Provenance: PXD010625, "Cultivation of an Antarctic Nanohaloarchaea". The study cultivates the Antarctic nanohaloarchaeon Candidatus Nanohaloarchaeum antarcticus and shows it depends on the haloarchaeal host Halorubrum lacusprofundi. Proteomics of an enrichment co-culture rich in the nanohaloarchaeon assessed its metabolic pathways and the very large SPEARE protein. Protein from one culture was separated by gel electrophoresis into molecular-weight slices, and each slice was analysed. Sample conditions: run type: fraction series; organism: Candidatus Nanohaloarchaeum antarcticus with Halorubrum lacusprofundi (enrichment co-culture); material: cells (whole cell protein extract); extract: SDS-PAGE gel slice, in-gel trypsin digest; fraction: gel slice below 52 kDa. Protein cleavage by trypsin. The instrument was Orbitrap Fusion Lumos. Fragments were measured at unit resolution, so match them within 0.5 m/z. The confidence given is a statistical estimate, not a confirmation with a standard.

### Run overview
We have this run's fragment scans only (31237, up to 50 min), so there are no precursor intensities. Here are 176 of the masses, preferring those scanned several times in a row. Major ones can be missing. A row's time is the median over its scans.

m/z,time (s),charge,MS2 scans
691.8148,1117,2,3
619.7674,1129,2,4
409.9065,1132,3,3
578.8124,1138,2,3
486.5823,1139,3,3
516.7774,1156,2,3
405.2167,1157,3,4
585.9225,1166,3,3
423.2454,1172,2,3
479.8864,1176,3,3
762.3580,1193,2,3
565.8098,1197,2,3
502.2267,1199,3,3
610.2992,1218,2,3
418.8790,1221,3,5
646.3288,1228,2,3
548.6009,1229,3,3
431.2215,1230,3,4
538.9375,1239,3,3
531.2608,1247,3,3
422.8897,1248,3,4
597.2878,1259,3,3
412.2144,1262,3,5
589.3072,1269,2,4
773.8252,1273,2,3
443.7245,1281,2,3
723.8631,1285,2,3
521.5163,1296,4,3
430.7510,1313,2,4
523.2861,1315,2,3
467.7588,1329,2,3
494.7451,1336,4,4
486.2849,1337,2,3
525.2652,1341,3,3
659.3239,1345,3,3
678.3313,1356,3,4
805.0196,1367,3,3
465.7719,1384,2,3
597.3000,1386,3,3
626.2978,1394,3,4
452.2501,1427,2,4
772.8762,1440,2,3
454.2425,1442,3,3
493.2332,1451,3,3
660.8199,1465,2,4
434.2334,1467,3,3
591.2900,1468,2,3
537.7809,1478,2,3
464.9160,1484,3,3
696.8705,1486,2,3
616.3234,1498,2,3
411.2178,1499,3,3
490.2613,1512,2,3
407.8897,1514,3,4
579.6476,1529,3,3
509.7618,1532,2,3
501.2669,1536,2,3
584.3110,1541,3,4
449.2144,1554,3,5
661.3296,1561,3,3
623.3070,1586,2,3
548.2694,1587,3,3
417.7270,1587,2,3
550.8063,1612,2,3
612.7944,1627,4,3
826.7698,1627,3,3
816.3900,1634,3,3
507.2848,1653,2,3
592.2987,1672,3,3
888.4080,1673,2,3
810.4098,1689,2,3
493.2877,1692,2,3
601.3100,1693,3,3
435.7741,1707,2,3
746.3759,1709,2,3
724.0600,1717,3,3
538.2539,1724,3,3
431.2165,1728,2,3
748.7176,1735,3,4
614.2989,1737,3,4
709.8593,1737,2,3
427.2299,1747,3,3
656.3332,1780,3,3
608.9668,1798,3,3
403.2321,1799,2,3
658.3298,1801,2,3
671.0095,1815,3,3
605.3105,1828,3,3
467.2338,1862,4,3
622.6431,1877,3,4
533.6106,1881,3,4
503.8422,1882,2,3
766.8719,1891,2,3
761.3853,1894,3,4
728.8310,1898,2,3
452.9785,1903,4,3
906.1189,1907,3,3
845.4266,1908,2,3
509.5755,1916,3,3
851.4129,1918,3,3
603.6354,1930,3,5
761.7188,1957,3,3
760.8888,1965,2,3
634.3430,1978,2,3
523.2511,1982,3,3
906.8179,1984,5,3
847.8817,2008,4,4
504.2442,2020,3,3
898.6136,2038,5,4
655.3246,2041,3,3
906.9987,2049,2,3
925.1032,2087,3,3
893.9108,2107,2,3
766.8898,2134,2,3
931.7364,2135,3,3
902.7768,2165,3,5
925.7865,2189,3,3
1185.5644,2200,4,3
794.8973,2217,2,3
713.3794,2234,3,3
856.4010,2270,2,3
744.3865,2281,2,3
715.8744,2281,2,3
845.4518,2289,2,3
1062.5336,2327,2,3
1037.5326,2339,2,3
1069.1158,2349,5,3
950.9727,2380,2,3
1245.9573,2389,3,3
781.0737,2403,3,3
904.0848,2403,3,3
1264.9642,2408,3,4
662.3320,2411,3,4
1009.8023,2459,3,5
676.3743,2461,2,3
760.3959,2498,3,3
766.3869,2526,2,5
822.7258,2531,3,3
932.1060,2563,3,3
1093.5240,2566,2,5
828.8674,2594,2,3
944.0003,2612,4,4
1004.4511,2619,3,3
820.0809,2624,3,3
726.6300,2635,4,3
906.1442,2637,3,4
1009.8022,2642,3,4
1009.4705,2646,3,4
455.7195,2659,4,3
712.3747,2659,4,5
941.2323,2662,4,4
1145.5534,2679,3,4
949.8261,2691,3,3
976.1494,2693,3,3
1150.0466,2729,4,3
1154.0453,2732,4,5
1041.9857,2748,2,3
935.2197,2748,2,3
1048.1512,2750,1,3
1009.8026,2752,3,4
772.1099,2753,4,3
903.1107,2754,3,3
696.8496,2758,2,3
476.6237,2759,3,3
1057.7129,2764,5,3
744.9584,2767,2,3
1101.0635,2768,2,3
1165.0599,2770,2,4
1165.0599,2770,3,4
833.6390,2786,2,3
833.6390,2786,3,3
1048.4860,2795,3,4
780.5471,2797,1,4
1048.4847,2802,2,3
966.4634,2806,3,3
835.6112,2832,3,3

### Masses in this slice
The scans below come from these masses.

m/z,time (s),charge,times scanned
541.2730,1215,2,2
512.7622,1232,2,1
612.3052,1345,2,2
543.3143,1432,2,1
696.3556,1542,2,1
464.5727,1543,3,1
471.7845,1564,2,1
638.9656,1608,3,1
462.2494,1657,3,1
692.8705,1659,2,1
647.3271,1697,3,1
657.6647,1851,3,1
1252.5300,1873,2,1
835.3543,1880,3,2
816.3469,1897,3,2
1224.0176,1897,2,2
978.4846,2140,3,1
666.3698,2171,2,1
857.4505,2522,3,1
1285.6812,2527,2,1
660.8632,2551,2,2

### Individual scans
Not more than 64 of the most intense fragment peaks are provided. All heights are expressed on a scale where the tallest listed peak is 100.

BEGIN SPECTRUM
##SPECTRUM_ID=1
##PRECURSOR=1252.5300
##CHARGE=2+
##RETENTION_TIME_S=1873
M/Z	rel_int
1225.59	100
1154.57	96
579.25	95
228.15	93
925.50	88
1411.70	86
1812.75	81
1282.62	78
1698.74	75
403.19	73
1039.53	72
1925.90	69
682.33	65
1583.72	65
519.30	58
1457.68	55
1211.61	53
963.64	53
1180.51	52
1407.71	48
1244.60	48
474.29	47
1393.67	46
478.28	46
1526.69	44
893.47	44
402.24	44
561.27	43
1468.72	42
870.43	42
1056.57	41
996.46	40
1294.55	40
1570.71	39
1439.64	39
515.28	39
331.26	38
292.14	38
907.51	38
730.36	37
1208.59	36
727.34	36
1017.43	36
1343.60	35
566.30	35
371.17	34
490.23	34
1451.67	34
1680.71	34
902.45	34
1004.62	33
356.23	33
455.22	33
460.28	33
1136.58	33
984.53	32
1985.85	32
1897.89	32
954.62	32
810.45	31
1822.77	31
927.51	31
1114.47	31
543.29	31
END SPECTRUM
Peak annotations: b3 (228.15), y3 (292.14), b4 (356.23), y5 (478.28), b5 (519.30), y6 (579.25), b6 (682.33), b7 (810.45), b8-H2O (907.51), b8 (925.50), b16++ (963.64), b9 (1039.53), b10-H2O (1136.58), b10 (1154.57), b11 (1225.59), b12-H2O (1393.67), b12 (1411.70), b13 (1526.69), b14-H2O (1680.71), b14 (1698.74), b15 (1812.75), y16 (1822.77), b16 (1925.90), y17 (1985.85)
Proposed sequence: GAVQYYKDNDAWDD[+57.0215]NLTEGDSA [speculative, 30%] / GAVQYYKDNDAWD[+57.0215]DNLTEGDSA [speculative, 30%] / GAVQYYKDND[+57.0215]AWDDNLTEGDSA [speculative, 10%] / other [speculative, 30%]
Localization is not certain.

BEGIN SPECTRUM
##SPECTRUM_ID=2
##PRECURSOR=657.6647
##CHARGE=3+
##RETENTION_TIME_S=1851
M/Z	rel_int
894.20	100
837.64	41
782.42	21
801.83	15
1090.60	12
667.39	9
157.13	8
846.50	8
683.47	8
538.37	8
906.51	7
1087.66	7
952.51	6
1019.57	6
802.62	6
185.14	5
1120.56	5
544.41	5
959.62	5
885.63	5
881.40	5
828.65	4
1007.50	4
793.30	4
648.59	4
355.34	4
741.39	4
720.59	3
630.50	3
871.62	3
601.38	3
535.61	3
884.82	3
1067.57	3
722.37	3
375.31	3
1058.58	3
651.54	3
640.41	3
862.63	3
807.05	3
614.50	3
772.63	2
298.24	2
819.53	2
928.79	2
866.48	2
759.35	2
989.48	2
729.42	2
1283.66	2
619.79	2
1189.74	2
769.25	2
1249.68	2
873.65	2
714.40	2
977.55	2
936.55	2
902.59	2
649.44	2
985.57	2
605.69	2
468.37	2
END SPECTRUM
Peak annotations: a2 or y1-H2O (157.13), b2 (185.14), b3 (298.24), y3 (375.31), y4 (538.37), y5 (667.39), y12++ (720.59), y6 (782.42), y13++ (801.83), y14++ (837.64), y7 (881.40), y15++ (894.20), y8 (952.51), b9 (1019.57), y9 (1067.57), b10 (1090.60), b11 (1189.74), y11 (1283.66)
Proposed sequence: AILAYRSEDAVDEYVTR [firm, 99%]

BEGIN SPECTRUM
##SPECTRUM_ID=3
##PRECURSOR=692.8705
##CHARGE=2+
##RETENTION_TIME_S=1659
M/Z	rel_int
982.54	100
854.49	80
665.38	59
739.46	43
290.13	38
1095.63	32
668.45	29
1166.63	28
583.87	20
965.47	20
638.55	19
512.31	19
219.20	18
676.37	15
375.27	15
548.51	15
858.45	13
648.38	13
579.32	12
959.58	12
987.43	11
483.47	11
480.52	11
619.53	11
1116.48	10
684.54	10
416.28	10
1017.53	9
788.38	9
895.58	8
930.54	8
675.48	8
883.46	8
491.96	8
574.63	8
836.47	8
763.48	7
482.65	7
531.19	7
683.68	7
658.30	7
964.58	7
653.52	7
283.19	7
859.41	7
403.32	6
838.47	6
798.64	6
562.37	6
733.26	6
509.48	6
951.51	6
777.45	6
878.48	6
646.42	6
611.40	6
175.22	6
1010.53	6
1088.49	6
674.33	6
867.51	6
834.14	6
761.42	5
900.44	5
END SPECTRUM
Peak annotations: y1 (175.22), b2 (219.20), b3 (290.13), y3 (375.27), b4 (403.32), y9++ (491.96), y4 (512.31), b5 (531.19), y10++ (548.51), y11++ (583.87), y5 (611.40), y12++ (619.53), b6 (646.42), y6 (668.45), y7 (739.46), y8-H2O (836.47), y8 (854.49), y9-H2O (964.58), y9-NH3 (965.47), y9 (982.54), b10 (1010.53), y10 (1095.63), y11 (1166.63)
Proposed sequence: FAALQDAGVHTVR [firm, 99%]

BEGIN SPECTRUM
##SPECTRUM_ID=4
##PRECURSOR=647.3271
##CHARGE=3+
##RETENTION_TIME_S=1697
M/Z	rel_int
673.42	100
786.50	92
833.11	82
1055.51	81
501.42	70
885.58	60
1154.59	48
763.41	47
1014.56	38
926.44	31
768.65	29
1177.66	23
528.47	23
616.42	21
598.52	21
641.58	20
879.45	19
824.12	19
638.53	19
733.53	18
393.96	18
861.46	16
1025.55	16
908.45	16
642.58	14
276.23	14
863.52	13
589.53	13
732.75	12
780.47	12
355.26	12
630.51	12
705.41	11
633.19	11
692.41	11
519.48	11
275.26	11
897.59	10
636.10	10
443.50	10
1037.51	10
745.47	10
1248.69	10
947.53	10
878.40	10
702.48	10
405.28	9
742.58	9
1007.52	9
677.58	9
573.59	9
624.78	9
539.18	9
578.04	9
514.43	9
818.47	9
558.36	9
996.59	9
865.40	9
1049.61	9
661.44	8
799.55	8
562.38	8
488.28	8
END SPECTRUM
Peak annotations: y2 (275.26), b2 (276.23), y7++ (393.96), b3 (405.28), y8++ (443.50), y4 (501.42), b9++ (528.47), b10++ (578.04), y10++ (589.53), y5 (616.42), y11++ (624.78), prec-H2O+++ (641.58), y6 (673.42), b6 (692.41), b7 (763.41), y14++ (768.65), y7 (786.50), y15++ (833.11), y8 (885.58), b8-H2O (908.45), b8 (926.44), y9-H2O (996.59), y9 (1014.56), b9-H2O (1037.51), b9 (1055.51), b10 (1154.59), y10 (1177.66), y11 (1248.69)
Proposed sequence: FKEASEAYEVLGDPEKK [firm, 99%]

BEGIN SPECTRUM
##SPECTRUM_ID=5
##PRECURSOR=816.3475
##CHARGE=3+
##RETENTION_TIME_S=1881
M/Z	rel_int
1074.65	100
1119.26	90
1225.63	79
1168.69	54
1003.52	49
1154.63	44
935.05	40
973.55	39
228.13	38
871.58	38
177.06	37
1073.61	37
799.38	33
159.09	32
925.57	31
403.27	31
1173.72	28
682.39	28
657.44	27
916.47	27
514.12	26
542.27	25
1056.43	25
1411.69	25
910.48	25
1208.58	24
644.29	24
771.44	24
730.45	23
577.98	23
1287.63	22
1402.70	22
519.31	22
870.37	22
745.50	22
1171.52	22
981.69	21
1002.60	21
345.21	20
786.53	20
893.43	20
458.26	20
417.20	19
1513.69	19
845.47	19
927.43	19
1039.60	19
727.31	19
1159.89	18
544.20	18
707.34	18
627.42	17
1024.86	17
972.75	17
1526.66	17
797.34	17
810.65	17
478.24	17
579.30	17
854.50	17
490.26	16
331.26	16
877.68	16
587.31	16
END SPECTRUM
Peak annotations: W immonium (159.09), y2 (177.06), b3 (228.13), y4-H2O (331.26), y5 (478.24), b5 (519.31), b10++ (577.98), y6 (579.30), b6 (682.39), b8 (925.57), b16++ (935.05), b9 (1039.60), b10 (1154.63), y20++ (1159.89), b11 (1225.63), b12 (1411.69), b13 (1526.66)
Proposed sequence: GAVQYYKDNDAWDDNLTEGDSA [firm, 99%]

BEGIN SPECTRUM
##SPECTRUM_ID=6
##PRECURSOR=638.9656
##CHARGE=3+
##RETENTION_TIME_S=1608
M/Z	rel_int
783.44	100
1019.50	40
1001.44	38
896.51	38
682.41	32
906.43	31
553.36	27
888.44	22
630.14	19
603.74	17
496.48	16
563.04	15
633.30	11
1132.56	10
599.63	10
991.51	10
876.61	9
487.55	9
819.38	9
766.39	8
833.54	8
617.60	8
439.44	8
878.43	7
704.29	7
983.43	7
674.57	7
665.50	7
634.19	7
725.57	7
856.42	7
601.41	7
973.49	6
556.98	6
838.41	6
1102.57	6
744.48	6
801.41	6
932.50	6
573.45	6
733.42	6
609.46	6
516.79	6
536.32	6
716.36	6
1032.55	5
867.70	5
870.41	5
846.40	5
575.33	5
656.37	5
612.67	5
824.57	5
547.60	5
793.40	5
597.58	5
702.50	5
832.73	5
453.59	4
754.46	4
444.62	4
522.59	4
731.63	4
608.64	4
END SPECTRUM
Peak annotations: y3 (439.44), y8-H2O++ (496.48), y4-NH3 (536.32), y4 (553.36), prec-H2O+++ (633.30), y5 (682.41), b6 (704.29), y12++ (725.57), y6-NH3 (766.39), y6 (783.44), b7-H2O (801.41), b7 (819.38), y15++ (876.61), b8-H2O (888.44), y7 (896.51), b8 (906.43), a9 or y8-H2O (991.51), b9 (1019.50), b10 (1132.56)
Proposed sequence: YSSQHTDSIITENYTR [firm, 99%]

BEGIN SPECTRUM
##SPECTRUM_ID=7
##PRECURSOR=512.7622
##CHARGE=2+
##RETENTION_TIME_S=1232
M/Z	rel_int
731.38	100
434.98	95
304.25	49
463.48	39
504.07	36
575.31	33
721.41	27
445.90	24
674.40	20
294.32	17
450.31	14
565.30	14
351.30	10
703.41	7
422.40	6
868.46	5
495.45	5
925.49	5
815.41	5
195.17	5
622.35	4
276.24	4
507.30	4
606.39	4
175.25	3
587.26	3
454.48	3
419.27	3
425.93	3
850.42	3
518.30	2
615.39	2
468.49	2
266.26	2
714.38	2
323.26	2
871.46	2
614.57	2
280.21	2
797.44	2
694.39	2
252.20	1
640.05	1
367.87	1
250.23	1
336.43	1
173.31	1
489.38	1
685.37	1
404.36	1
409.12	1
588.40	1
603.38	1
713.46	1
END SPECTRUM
Peak annotations: y1 (175.25), a3 (266.26), b3-H2O (276.24), b3 (294.32), y2 (304.25), b4 (351.30), y3 (419.27), a5 (422.40), y8++ (434.98), b5 (450.31), y9++ (463.48), prec-H2O++ (504.07), b6 (507.30), y4 (518.30), y5 (575.31), b7 (606.39), y6 (674.40), b8-H2O (703.41), b8 (721.41), y7 (731.38), y8 (868.46), y9 (925.49)
Proposed sequence: VGHGVGVDER [firm, 99%]

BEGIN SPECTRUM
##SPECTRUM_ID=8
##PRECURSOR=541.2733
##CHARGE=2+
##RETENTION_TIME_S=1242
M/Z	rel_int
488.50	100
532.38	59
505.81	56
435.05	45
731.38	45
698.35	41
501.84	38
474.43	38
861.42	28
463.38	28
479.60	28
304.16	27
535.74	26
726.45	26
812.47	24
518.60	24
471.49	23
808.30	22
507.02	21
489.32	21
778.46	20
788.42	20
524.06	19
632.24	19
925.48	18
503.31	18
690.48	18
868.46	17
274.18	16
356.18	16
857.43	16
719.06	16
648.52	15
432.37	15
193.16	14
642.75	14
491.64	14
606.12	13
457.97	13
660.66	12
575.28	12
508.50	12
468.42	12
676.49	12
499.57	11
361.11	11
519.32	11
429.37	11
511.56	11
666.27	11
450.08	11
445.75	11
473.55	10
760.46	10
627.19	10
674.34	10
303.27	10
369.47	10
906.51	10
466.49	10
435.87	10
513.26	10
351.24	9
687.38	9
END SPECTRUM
Relative to scan 7, the neutral mass is about 57.02 Da heavier. The peaks in common include that scan's b4 and y2. Shifted by that mass: that scan's b8 to 778.46, y4 to 575.28, y5 to 632.24, y6 to 731.38, y7 to 788.42.
Peak annotations: y2 (304.16), b4 (351.24), y8++ (463.38), prec-H2O++ (532.38), y4 (575.28), y5 (632.24), y6 (731.38), b8-H2O (760.46), b8 (778.46), y7 (788.42), y8 (925.48)
Proposed sequence: VGHGVGVD[+57.0215]ER [tentative, 55%] / VGH[+57.0215]GVGVDER [speculative, 10%] / [+57.0215]-VGHGVGVDER [speculative, 10%] / other [speculative, 25%]
Localization is not certain.

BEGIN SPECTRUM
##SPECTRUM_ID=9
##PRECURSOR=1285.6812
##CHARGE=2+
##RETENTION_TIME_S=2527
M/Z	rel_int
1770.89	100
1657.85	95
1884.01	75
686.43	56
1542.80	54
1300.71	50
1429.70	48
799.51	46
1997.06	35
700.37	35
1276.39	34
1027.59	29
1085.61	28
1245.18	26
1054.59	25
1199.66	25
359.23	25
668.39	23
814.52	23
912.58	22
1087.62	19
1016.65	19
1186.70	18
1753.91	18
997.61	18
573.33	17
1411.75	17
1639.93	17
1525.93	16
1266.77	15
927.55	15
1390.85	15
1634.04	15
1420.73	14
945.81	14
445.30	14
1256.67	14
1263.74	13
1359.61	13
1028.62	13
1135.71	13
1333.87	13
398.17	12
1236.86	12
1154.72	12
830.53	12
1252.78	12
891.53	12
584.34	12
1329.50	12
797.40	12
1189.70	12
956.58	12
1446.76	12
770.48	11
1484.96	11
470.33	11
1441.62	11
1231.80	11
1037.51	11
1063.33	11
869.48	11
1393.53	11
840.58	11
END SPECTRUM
Peak annotations: y3 (359.23), b4 (445.30), b5 (573.33), b6-H2O (668.39), b6 (686.43), y6 (700.37), y7-NH3 (797.40), b7 (799.51), y7 (814.52), b8 (912.58), y8 (927.55), b9 (1027.59), y9 (1028.62), y19++ (1063.33), y10 (1085.61), y11 (1199.66), b11-NH3 (1252.78), prec-H2O++ (1276.39), y12 (1300.71), y13-H2O (1411.75), y13 (1429.70), b13 (1484.96), y14 (1542.80), y15-H2O (1639.93), y15 (1657.85), y16-NH3 (1753.91), y16 (1770.89), y17 (1884.01), y18 (1997.06)
Proposed sequence: TDLDKLIIDLETNGTINPEDAIR as its M+1 isotope [good, 90%]

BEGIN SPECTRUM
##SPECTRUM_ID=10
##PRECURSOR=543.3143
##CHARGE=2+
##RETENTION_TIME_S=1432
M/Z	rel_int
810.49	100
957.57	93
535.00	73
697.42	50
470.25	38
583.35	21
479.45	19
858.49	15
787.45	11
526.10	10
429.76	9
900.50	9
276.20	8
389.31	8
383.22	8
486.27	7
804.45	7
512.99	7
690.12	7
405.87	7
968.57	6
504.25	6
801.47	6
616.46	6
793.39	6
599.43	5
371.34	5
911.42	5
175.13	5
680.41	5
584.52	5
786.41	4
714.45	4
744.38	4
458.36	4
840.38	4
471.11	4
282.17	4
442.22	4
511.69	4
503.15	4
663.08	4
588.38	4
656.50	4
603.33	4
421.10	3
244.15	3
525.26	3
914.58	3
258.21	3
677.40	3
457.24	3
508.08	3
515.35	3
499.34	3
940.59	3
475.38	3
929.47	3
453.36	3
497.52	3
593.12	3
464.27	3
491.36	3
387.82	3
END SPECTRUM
Peak annotations: y1 (175.13), b2-H2O (258.21), b2 (276.20), b3-H2O (371.34), y3 (383.22), b3 (389.31), y4 (470.25), y4 iso1 (471.11), a4 (475.38), y8++ (479.45), b4-NH3 (486.27), y5 (583.35), y5 iso1 (584.52), a5 (588.38), b5-NH3 (599.43), b5 (616.46), y6-NH3 (680.41), y6 (697.42), y7 (810.49), y8-NH3 (940.59), y8 (957.57)
Proposed sequence: KFLNISHAR [firm, 99%]

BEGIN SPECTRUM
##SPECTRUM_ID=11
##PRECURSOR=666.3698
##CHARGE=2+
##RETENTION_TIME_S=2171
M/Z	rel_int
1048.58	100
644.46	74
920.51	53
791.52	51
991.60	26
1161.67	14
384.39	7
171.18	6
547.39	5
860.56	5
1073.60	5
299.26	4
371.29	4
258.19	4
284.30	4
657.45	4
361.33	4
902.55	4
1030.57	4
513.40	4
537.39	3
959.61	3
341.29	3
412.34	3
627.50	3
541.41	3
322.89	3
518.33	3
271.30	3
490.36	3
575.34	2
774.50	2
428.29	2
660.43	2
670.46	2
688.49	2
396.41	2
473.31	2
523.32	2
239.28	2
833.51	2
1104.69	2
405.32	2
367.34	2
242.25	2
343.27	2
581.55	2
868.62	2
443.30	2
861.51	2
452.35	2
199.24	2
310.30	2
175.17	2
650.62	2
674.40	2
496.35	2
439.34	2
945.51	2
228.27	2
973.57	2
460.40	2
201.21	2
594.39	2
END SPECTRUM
Peak annotations: b2 (171.18), y1 (175.17), b3 (284.30), y6++ (322.89), b4 (341.29), y3 (361.33), a5 (384.39), y7++ (396.41), b5 (412.34), y4 (460.40), a6 (513.40), b6-H2O (523.32), b6 (541.41), y5 (547.39), y6-NH3 (627.50), y6 (644.46), prec-H2O++ (657.45), a7 (660.43), b7-H2O (670.46), b7 (688.49), y7-NH3 (774.50), y7 (791.52), y8-H2O (902.55), y8 (920.51), y9 (991.60), y10-H2O (1030.57), y10 (1048.58), y11 (1161.67)
Proposed sequence: GLLGAEFPSVSVR [firm, 99%]

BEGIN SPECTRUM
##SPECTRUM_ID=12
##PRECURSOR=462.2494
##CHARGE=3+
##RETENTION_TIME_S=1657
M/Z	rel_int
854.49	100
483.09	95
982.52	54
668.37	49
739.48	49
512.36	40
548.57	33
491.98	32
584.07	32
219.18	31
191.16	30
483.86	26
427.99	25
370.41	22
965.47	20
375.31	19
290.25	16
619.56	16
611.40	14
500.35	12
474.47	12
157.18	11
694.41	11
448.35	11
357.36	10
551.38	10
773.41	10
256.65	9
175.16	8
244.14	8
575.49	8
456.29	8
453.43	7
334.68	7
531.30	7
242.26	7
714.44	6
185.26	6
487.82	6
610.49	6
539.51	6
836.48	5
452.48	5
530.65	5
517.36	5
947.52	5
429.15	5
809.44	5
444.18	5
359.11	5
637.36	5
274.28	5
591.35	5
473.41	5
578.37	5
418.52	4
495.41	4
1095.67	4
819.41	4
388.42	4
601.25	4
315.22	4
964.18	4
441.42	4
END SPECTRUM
The same neutral mass as scan 3, in a different charge state and at about the same time. Shared peaks include scan 3's y7, y8, y9, y9++, y10, y10++, y11++ and y12++.
Peak annotations: y1-H2O (157.18), y1 (175.16), a2 (191.16), b2 (219.18), y4++ (256.65), y2 (274.28), b3 (290.25), y6++ (334.68), y3-H2O (357.36), y7++ (370.41), y3 (375.31), y8++ (427.99), y9++ (491.98), y4-NH3 (495.41), y4 (512.36), b5 (531.30), y10++ (548.57), y11++ (584.07), y5 (611.40), y12++ (619.56), y6 (668.37), y7 (739.48), y8-H2O (836.48), y8 (854.49), y9 (982.52), y10 (1095.67)
Proposed sequence: FAALQDAGVHTVR [firm, 99%]

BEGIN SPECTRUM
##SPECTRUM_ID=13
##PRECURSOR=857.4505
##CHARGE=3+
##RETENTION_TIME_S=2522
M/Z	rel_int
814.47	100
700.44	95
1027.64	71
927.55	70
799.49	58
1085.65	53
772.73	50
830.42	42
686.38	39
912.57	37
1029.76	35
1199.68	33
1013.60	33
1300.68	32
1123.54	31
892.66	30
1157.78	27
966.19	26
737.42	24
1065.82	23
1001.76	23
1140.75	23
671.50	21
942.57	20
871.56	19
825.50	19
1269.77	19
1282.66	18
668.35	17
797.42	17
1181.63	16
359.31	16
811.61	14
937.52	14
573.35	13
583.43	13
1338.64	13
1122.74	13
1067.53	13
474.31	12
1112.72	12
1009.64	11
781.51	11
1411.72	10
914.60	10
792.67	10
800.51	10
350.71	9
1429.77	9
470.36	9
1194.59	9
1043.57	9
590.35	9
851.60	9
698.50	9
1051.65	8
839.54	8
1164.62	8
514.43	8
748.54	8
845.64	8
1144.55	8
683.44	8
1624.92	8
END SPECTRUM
Peak annotations: y6++ (350.71), y3 (359.31), y4 (474.31), b9++ (514.43), b5 (573.35), b6-H2O (668.35), y6-NH3 (683.44), y6 (700.44), b7-H2O (781.51), y7-NH3 (797.42), b7 (799.49), b7 iso1 (800.51), y7 (814.47), b8 (912.57), y8 (927.55), y17++ (942.57), b9-H2O (1009.64), b9 (1027.64), y10-H2O (1067.53), y10 (1085.65), a10 (1112.72), b10-H2O (1122.74), b10 (1140.75), y11-H2O (1181.63), y11 (1199.68), b11 (1269.77), y12-H2O (1282.66), y12 (1300.68), y13-H2O (1411.72), y13 (1429.77), b15-H2O (1624.92)
Proposed sequence: TDLDKLIIDLETNGTINPEDAIR as its M+1 isotope [firm, 99%]

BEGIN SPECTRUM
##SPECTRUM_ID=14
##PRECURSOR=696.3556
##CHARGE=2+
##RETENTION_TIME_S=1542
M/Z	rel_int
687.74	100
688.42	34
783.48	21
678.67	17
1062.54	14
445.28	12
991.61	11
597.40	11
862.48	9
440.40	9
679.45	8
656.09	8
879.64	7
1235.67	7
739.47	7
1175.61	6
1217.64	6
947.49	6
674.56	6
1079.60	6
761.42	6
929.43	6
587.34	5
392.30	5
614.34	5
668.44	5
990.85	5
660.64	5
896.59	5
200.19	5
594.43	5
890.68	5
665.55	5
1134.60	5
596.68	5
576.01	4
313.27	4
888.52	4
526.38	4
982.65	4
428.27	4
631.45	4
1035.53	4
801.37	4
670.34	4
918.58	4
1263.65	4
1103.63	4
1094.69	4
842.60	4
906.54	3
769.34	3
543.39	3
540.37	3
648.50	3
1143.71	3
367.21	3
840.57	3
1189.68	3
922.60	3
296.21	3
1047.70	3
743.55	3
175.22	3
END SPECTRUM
Peak annotations: y1 (175.22), b2 (200.19), b3-NH3 (296.21), b3 (313.27), b4-NH3 (367.21), y3-NH3 (428.27), y7++ (440.40), y3 (445.28), y9++ (540.37), y5 (631.45), prec-H2O++ (687.74), y7-NH3 (862.48), b9-H2O (929.43), b9 (947.49), y8-NH3 (991.61), y9-NH3 (1062.54), y9 (1079.60), b10 (1103.63), y10-NH3 (1175.61), a11 (1189.68), b11 (1217.64), y11 (1263.65)
Proposed sequence: QAIAETFADRNR [firm, 99%]

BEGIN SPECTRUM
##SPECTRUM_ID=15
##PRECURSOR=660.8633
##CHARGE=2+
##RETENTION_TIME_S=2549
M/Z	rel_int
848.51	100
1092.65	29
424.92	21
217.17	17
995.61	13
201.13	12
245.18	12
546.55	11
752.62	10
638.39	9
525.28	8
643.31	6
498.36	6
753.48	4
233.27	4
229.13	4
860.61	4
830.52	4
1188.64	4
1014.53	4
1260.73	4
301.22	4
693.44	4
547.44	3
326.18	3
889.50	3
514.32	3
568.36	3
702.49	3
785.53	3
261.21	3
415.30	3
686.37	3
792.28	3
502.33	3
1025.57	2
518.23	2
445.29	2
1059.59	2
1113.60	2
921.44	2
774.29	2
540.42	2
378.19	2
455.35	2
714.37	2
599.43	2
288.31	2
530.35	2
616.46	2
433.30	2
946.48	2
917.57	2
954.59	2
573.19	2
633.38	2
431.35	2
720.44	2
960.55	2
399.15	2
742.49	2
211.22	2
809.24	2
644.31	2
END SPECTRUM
Peak annotations: a2 (201.13), y2-NH3 (217.17), b2 (229.13), b3 (326.18), y4 (378.19), y8++ (424.92), a4 (445.29), b4-H2O (455.35), y9++ (498.36), y5 (525.28), y6 (638.39), y8-H2O (830.52), y8 (848.51), y9 (995.61), a10 (1059.59), y10 (1092.65), y11-NH3 (1188.64)
Proposed sequence: DLPFPLIFSGSK [firm, 99%]

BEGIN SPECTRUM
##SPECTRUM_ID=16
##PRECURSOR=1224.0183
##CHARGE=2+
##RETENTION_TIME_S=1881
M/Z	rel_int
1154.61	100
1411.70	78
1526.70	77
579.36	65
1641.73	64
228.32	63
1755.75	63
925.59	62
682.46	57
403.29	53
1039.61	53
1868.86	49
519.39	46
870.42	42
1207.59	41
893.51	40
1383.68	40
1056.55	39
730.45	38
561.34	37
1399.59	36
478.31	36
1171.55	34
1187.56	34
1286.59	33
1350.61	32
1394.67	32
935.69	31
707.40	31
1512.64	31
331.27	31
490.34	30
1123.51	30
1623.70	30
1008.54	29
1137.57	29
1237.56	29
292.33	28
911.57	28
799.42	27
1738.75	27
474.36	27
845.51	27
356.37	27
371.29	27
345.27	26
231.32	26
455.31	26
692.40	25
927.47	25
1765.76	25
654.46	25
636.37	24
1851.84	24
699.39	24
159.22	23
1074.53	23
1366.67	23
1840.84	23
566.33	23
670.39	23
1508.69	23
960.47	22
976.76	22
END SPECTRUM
The same neutral mass as scan 5, at another charge and at about the same time. Recurring here: that scan's b6, b8, b9, b10, b12, b13, y5 and y6.
Peak annotations: W immonium (159.22), b3 (228.32), y3 (292.33), y4-H2O (331.27), b4 (356.37), y5 (478.31), b5 (519.39), y6-H2O (561.34), y6 (579.36), a6 (654.46), b6 (682.46), y7 (692.40), b8 (925.59), b9 (1039.61), b10-NH3 (1137.57), b10 (1154.61), b12-NH3 (1394.67), b12 (1411.70), b13-H2O (1508.69), b13 (1526.70), b14-H2O (1623.70), b14 (1641.73), b15-NH3 (1738.75), b15 (1755.75), y16 (1765.76), b16-NH3 (1851.84), b16 (1868.86)
Proposed sequence: GAVQYYKDNDAWDDNLTEGDSA [firm, 99%]

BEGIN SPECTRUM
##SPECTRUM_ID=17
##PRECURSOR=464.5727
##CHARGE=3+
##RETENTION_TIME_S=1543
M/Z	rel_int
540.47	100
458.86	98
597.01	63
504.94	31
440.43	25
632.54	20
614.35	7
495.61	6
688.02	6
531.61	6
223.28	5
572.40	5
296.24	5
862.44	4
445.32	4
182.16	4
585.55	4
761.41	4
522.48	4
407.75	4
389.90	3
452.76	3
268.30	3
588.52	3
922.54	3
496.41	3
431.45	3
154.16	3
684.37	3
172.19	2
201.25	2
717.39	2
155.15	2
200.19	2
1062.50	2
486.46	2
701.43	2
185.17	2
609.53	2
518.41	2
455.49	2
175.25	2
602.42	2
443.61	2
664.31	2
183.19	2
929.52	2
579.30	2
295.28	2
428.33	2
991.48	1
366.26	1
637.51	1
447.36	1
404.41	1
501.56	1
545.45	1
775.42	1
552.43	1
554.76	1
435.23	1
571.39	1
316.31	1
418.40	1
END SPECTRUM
The same neutral mass as scan 14, at another charge and at about the same time. Shared peaks include scan 14's b2, y3, y7++ and y9++.
Peak annotations: a2 (172.19), b2-H2O (182.16), b2 (200.19), y3++ (223.28), b3-NH3 (296.24), y6++ (389.90), b8-H2O++ (407.75), y7++ (440.43), y3 (445.32), prec-H2O+++ (458.86), y8++ (504.94), y9++ (540.47), y10++ (597.01), y11++ (632.54), b7 (761.41), y7-NH3 (862.44), y9-NH3 (1062.50)
Proposed sequence: QAIAETFADRNR [firm, 99%]

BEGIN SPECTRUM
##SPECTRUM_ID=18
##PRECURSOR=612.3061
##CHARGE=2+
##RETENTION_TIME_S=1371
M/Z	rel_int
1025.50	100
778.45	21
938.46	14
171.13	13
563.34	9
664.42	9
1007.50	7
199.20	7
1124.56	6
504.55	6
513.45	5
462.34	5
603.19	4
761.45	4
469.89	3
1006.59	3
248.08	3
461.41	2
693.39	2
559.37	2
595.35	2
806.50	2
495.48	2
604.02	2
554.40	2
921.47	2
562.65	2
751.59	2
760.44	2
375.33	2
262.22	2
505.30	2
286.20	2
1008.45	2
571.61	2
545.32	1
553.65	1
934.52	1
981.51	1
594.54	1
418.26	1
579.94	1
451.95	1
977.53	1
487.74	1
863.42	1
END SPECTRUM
Peak annotations: a2 (171.13), b2 (199.20), y2 (262.22), y4 (462.34), y8++ (469.89), y9++ (513.45), y5 (563.34), prec-H2O++ (603.19), y6 (664.42), y7-NH3 (761.45), y7 (778.45), y8 (938.46), y9-H2O (1007.50), y9 (1025.50), y10 (1124.56)
Proposed sequence: VVSC[+57.0215]NTTSLSR [firm, 99%]

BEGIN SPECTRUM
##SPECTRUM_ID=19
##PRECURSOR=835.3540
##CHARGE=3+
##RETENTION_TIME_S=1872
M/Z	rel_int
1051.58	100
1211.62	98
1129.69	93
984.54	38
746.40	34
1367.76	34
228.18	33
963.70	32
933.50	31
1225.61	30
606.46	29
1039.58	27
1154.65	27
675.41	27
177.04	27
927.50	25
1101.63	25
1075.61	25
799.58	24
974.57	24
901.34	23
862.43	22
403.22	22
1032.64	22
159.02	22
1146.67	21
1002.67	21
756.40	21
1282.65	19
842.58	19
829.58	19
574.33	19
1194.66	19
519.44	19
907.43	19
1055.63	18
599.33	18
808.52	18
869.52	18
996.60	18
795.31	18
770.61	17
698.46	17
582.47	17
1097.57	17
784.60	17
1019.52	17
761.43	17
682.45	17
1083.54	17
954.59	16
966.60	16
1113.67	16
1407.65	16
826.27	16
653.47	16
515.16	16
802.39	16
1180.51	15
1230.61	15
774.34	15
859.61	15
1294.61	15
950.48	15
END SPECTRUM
Peak annotations: none
Proposed sequence: no confident match

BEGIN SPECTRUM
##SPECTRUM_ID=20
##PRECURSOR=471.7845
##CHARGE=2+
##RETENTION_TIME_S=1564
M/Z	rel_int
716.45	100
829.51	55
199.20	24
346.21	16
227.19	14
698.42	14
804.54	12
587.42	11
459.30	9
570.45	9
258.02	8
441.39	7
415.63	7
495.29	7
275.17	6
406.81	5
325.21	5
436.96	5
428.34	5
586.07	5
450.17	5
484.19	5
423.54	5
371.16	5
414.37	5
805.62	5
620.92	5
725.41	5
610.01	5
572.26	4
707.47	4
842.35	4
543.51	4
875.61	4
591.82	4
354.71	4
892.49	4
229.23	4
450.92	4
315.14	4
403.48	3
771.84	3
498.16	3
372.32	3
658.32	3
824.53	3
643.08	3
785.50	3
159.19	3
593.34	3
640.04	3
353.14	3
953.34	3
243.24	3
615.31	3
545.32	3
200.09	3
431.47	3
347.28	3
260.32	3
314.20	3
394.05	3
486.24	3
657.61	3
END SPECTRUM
Peak annotations: a2 (199.20), b2 (227.19), y2 (275.17), y3 (346.21), y4 (459.30), y5-NH3 (570.45), y5 (587.42), y6-H2O (698.42), y6 (716.45), y7 (829.51)
Proposed sequence: ILEQIAQK [good, 95%]

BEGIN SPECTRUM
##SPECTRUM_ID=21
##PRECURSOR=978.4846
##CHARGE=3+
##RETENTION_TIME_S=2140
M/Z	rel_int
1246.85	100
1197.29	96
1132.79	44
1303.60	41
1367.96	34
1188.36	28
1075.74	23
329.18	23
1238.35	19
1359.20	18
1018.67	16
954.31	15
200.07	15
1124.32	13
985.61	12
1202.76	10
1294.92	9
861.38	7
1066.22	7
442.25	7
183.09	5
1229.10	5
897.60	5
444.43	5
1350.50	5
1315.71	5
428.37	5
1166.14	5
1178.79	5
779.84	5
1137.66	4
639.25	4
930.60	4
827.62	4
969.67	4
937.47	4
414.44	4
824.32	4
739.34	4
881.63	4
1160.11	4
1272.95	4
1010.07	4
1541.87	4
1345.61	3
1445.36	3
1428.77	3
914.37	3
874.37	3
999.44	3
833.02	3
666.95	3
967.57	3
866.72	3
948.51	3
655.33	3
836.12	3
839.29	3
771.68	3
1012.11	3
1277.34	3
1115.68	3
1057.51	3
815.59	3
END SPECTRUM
Peak annotations: b2-NH3 (183.09), b2 (200.07), b3 (329.18), b4 (442.25), y3 (444.43), y11++ (666.95), y16++ (954.31), y8-H2O (967.57), y8 (985.61), y17++ (1018.67), y18++ (1075.74), y19-NH3++ (1124.32), y19++ (1132.79), b21++ or y20-H2O++ (1188.36), y20++ (1197.29), y21-NH3++ (1238.35), y21++ (1246.85), y22-NH3++ (1294.92), y22++ (1303.60), y11-NH3 (1315.71), y23++ (1367.96), y12-NH3 (1428.77), y13-NH3 (1541.87)
Proposed sequence: AQEIVENNENAYLITMDEVTPDRLR [firm, 99%]

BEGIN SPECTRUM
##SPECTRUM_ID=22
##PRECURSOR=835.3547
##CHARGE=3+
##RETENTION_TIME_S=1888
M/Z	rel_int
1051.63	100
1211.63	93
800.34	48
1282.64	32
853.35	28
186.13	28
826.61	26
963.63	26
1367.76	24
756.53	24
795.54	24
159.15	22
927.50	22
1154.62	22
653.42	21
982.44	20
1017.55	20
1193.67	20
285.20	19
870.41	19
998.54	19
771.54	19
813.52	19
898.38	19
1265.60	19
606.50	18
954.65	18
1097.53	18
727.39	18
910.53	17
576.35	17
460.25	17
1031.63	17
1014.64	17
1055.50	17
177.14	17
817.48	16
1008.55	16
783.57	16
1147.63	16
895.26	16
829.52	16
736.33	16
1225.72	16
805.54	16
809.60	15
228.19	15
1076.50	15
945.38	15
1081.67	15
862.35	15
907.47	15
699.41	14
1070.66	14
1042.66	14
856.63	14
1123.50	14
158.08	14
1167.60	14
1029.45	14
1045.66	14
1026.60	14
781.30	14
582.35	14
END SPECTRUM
Peak annotations: a2 (158.08), W immonium (159.15), y2 (177.14), b2 (186.13), b3 (285.20), y5-H2O (460.25), b5 (576.35), b10++ (606.50), b13-H2O++ (783.57), prec-H2O+++ (829.52), b16++ (963.63), b8 (982.44), b10 (1211.63), b11 (1282.64)
Proposed sequence: [+57.0215]-GAVQYYKDNDAWDDNLTEGDSA [tentative, 40%] / other [tentative, 60%]

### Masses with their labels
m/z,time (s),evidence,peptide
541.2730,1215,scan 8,VGHGVGVD[+57.0215]ER (uncertain)
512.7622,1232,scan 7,VGHGVGVDER
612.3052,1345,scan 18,VVSC[+57.0215]NTTSLSR
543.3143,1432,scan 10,KFLNISHAR
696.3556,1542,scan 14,QAIAETFADRNR
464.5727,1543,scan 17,QAIAETFADRNR
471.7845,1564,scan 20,ILEQIAQK
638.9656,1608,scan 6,YSSQHTDSIITENYTR
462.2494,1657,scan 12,FAALQDAGVHTVR
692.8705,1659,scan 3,FAALQDAGVHTVR
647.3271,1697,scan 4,FKEASEAYEVLGDPEKK
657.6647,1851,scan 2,AILAYRSEDAVDEYVTR
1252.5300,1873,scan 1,GAVQYYKDNDAWDD[+57.0215]NLTEGDSA (only a guess)
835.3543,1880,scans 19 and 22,[+57.0215]-GAVQYYKDNDAWDDNLTEGDSA (only a guess)
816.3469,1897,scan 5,GAVQYYKDNDAWDDNLTEGDSA
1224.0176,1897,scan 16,GAVQYYKDNDAWDDNLTEGDSA
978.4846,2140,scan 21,AQEIVENNENAYLITMDEVTPDRLR
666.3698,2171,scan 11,GLLGAEFPSVSVR
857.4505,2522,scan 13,TDLDKLIIDLETNGTINPEDAIR as its M+1 isotope
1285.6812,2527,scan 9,TDLDKLIIDLETNGTINPEDAIR as its M+1 isotope
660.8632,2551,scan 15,DLPFPLIFSGSK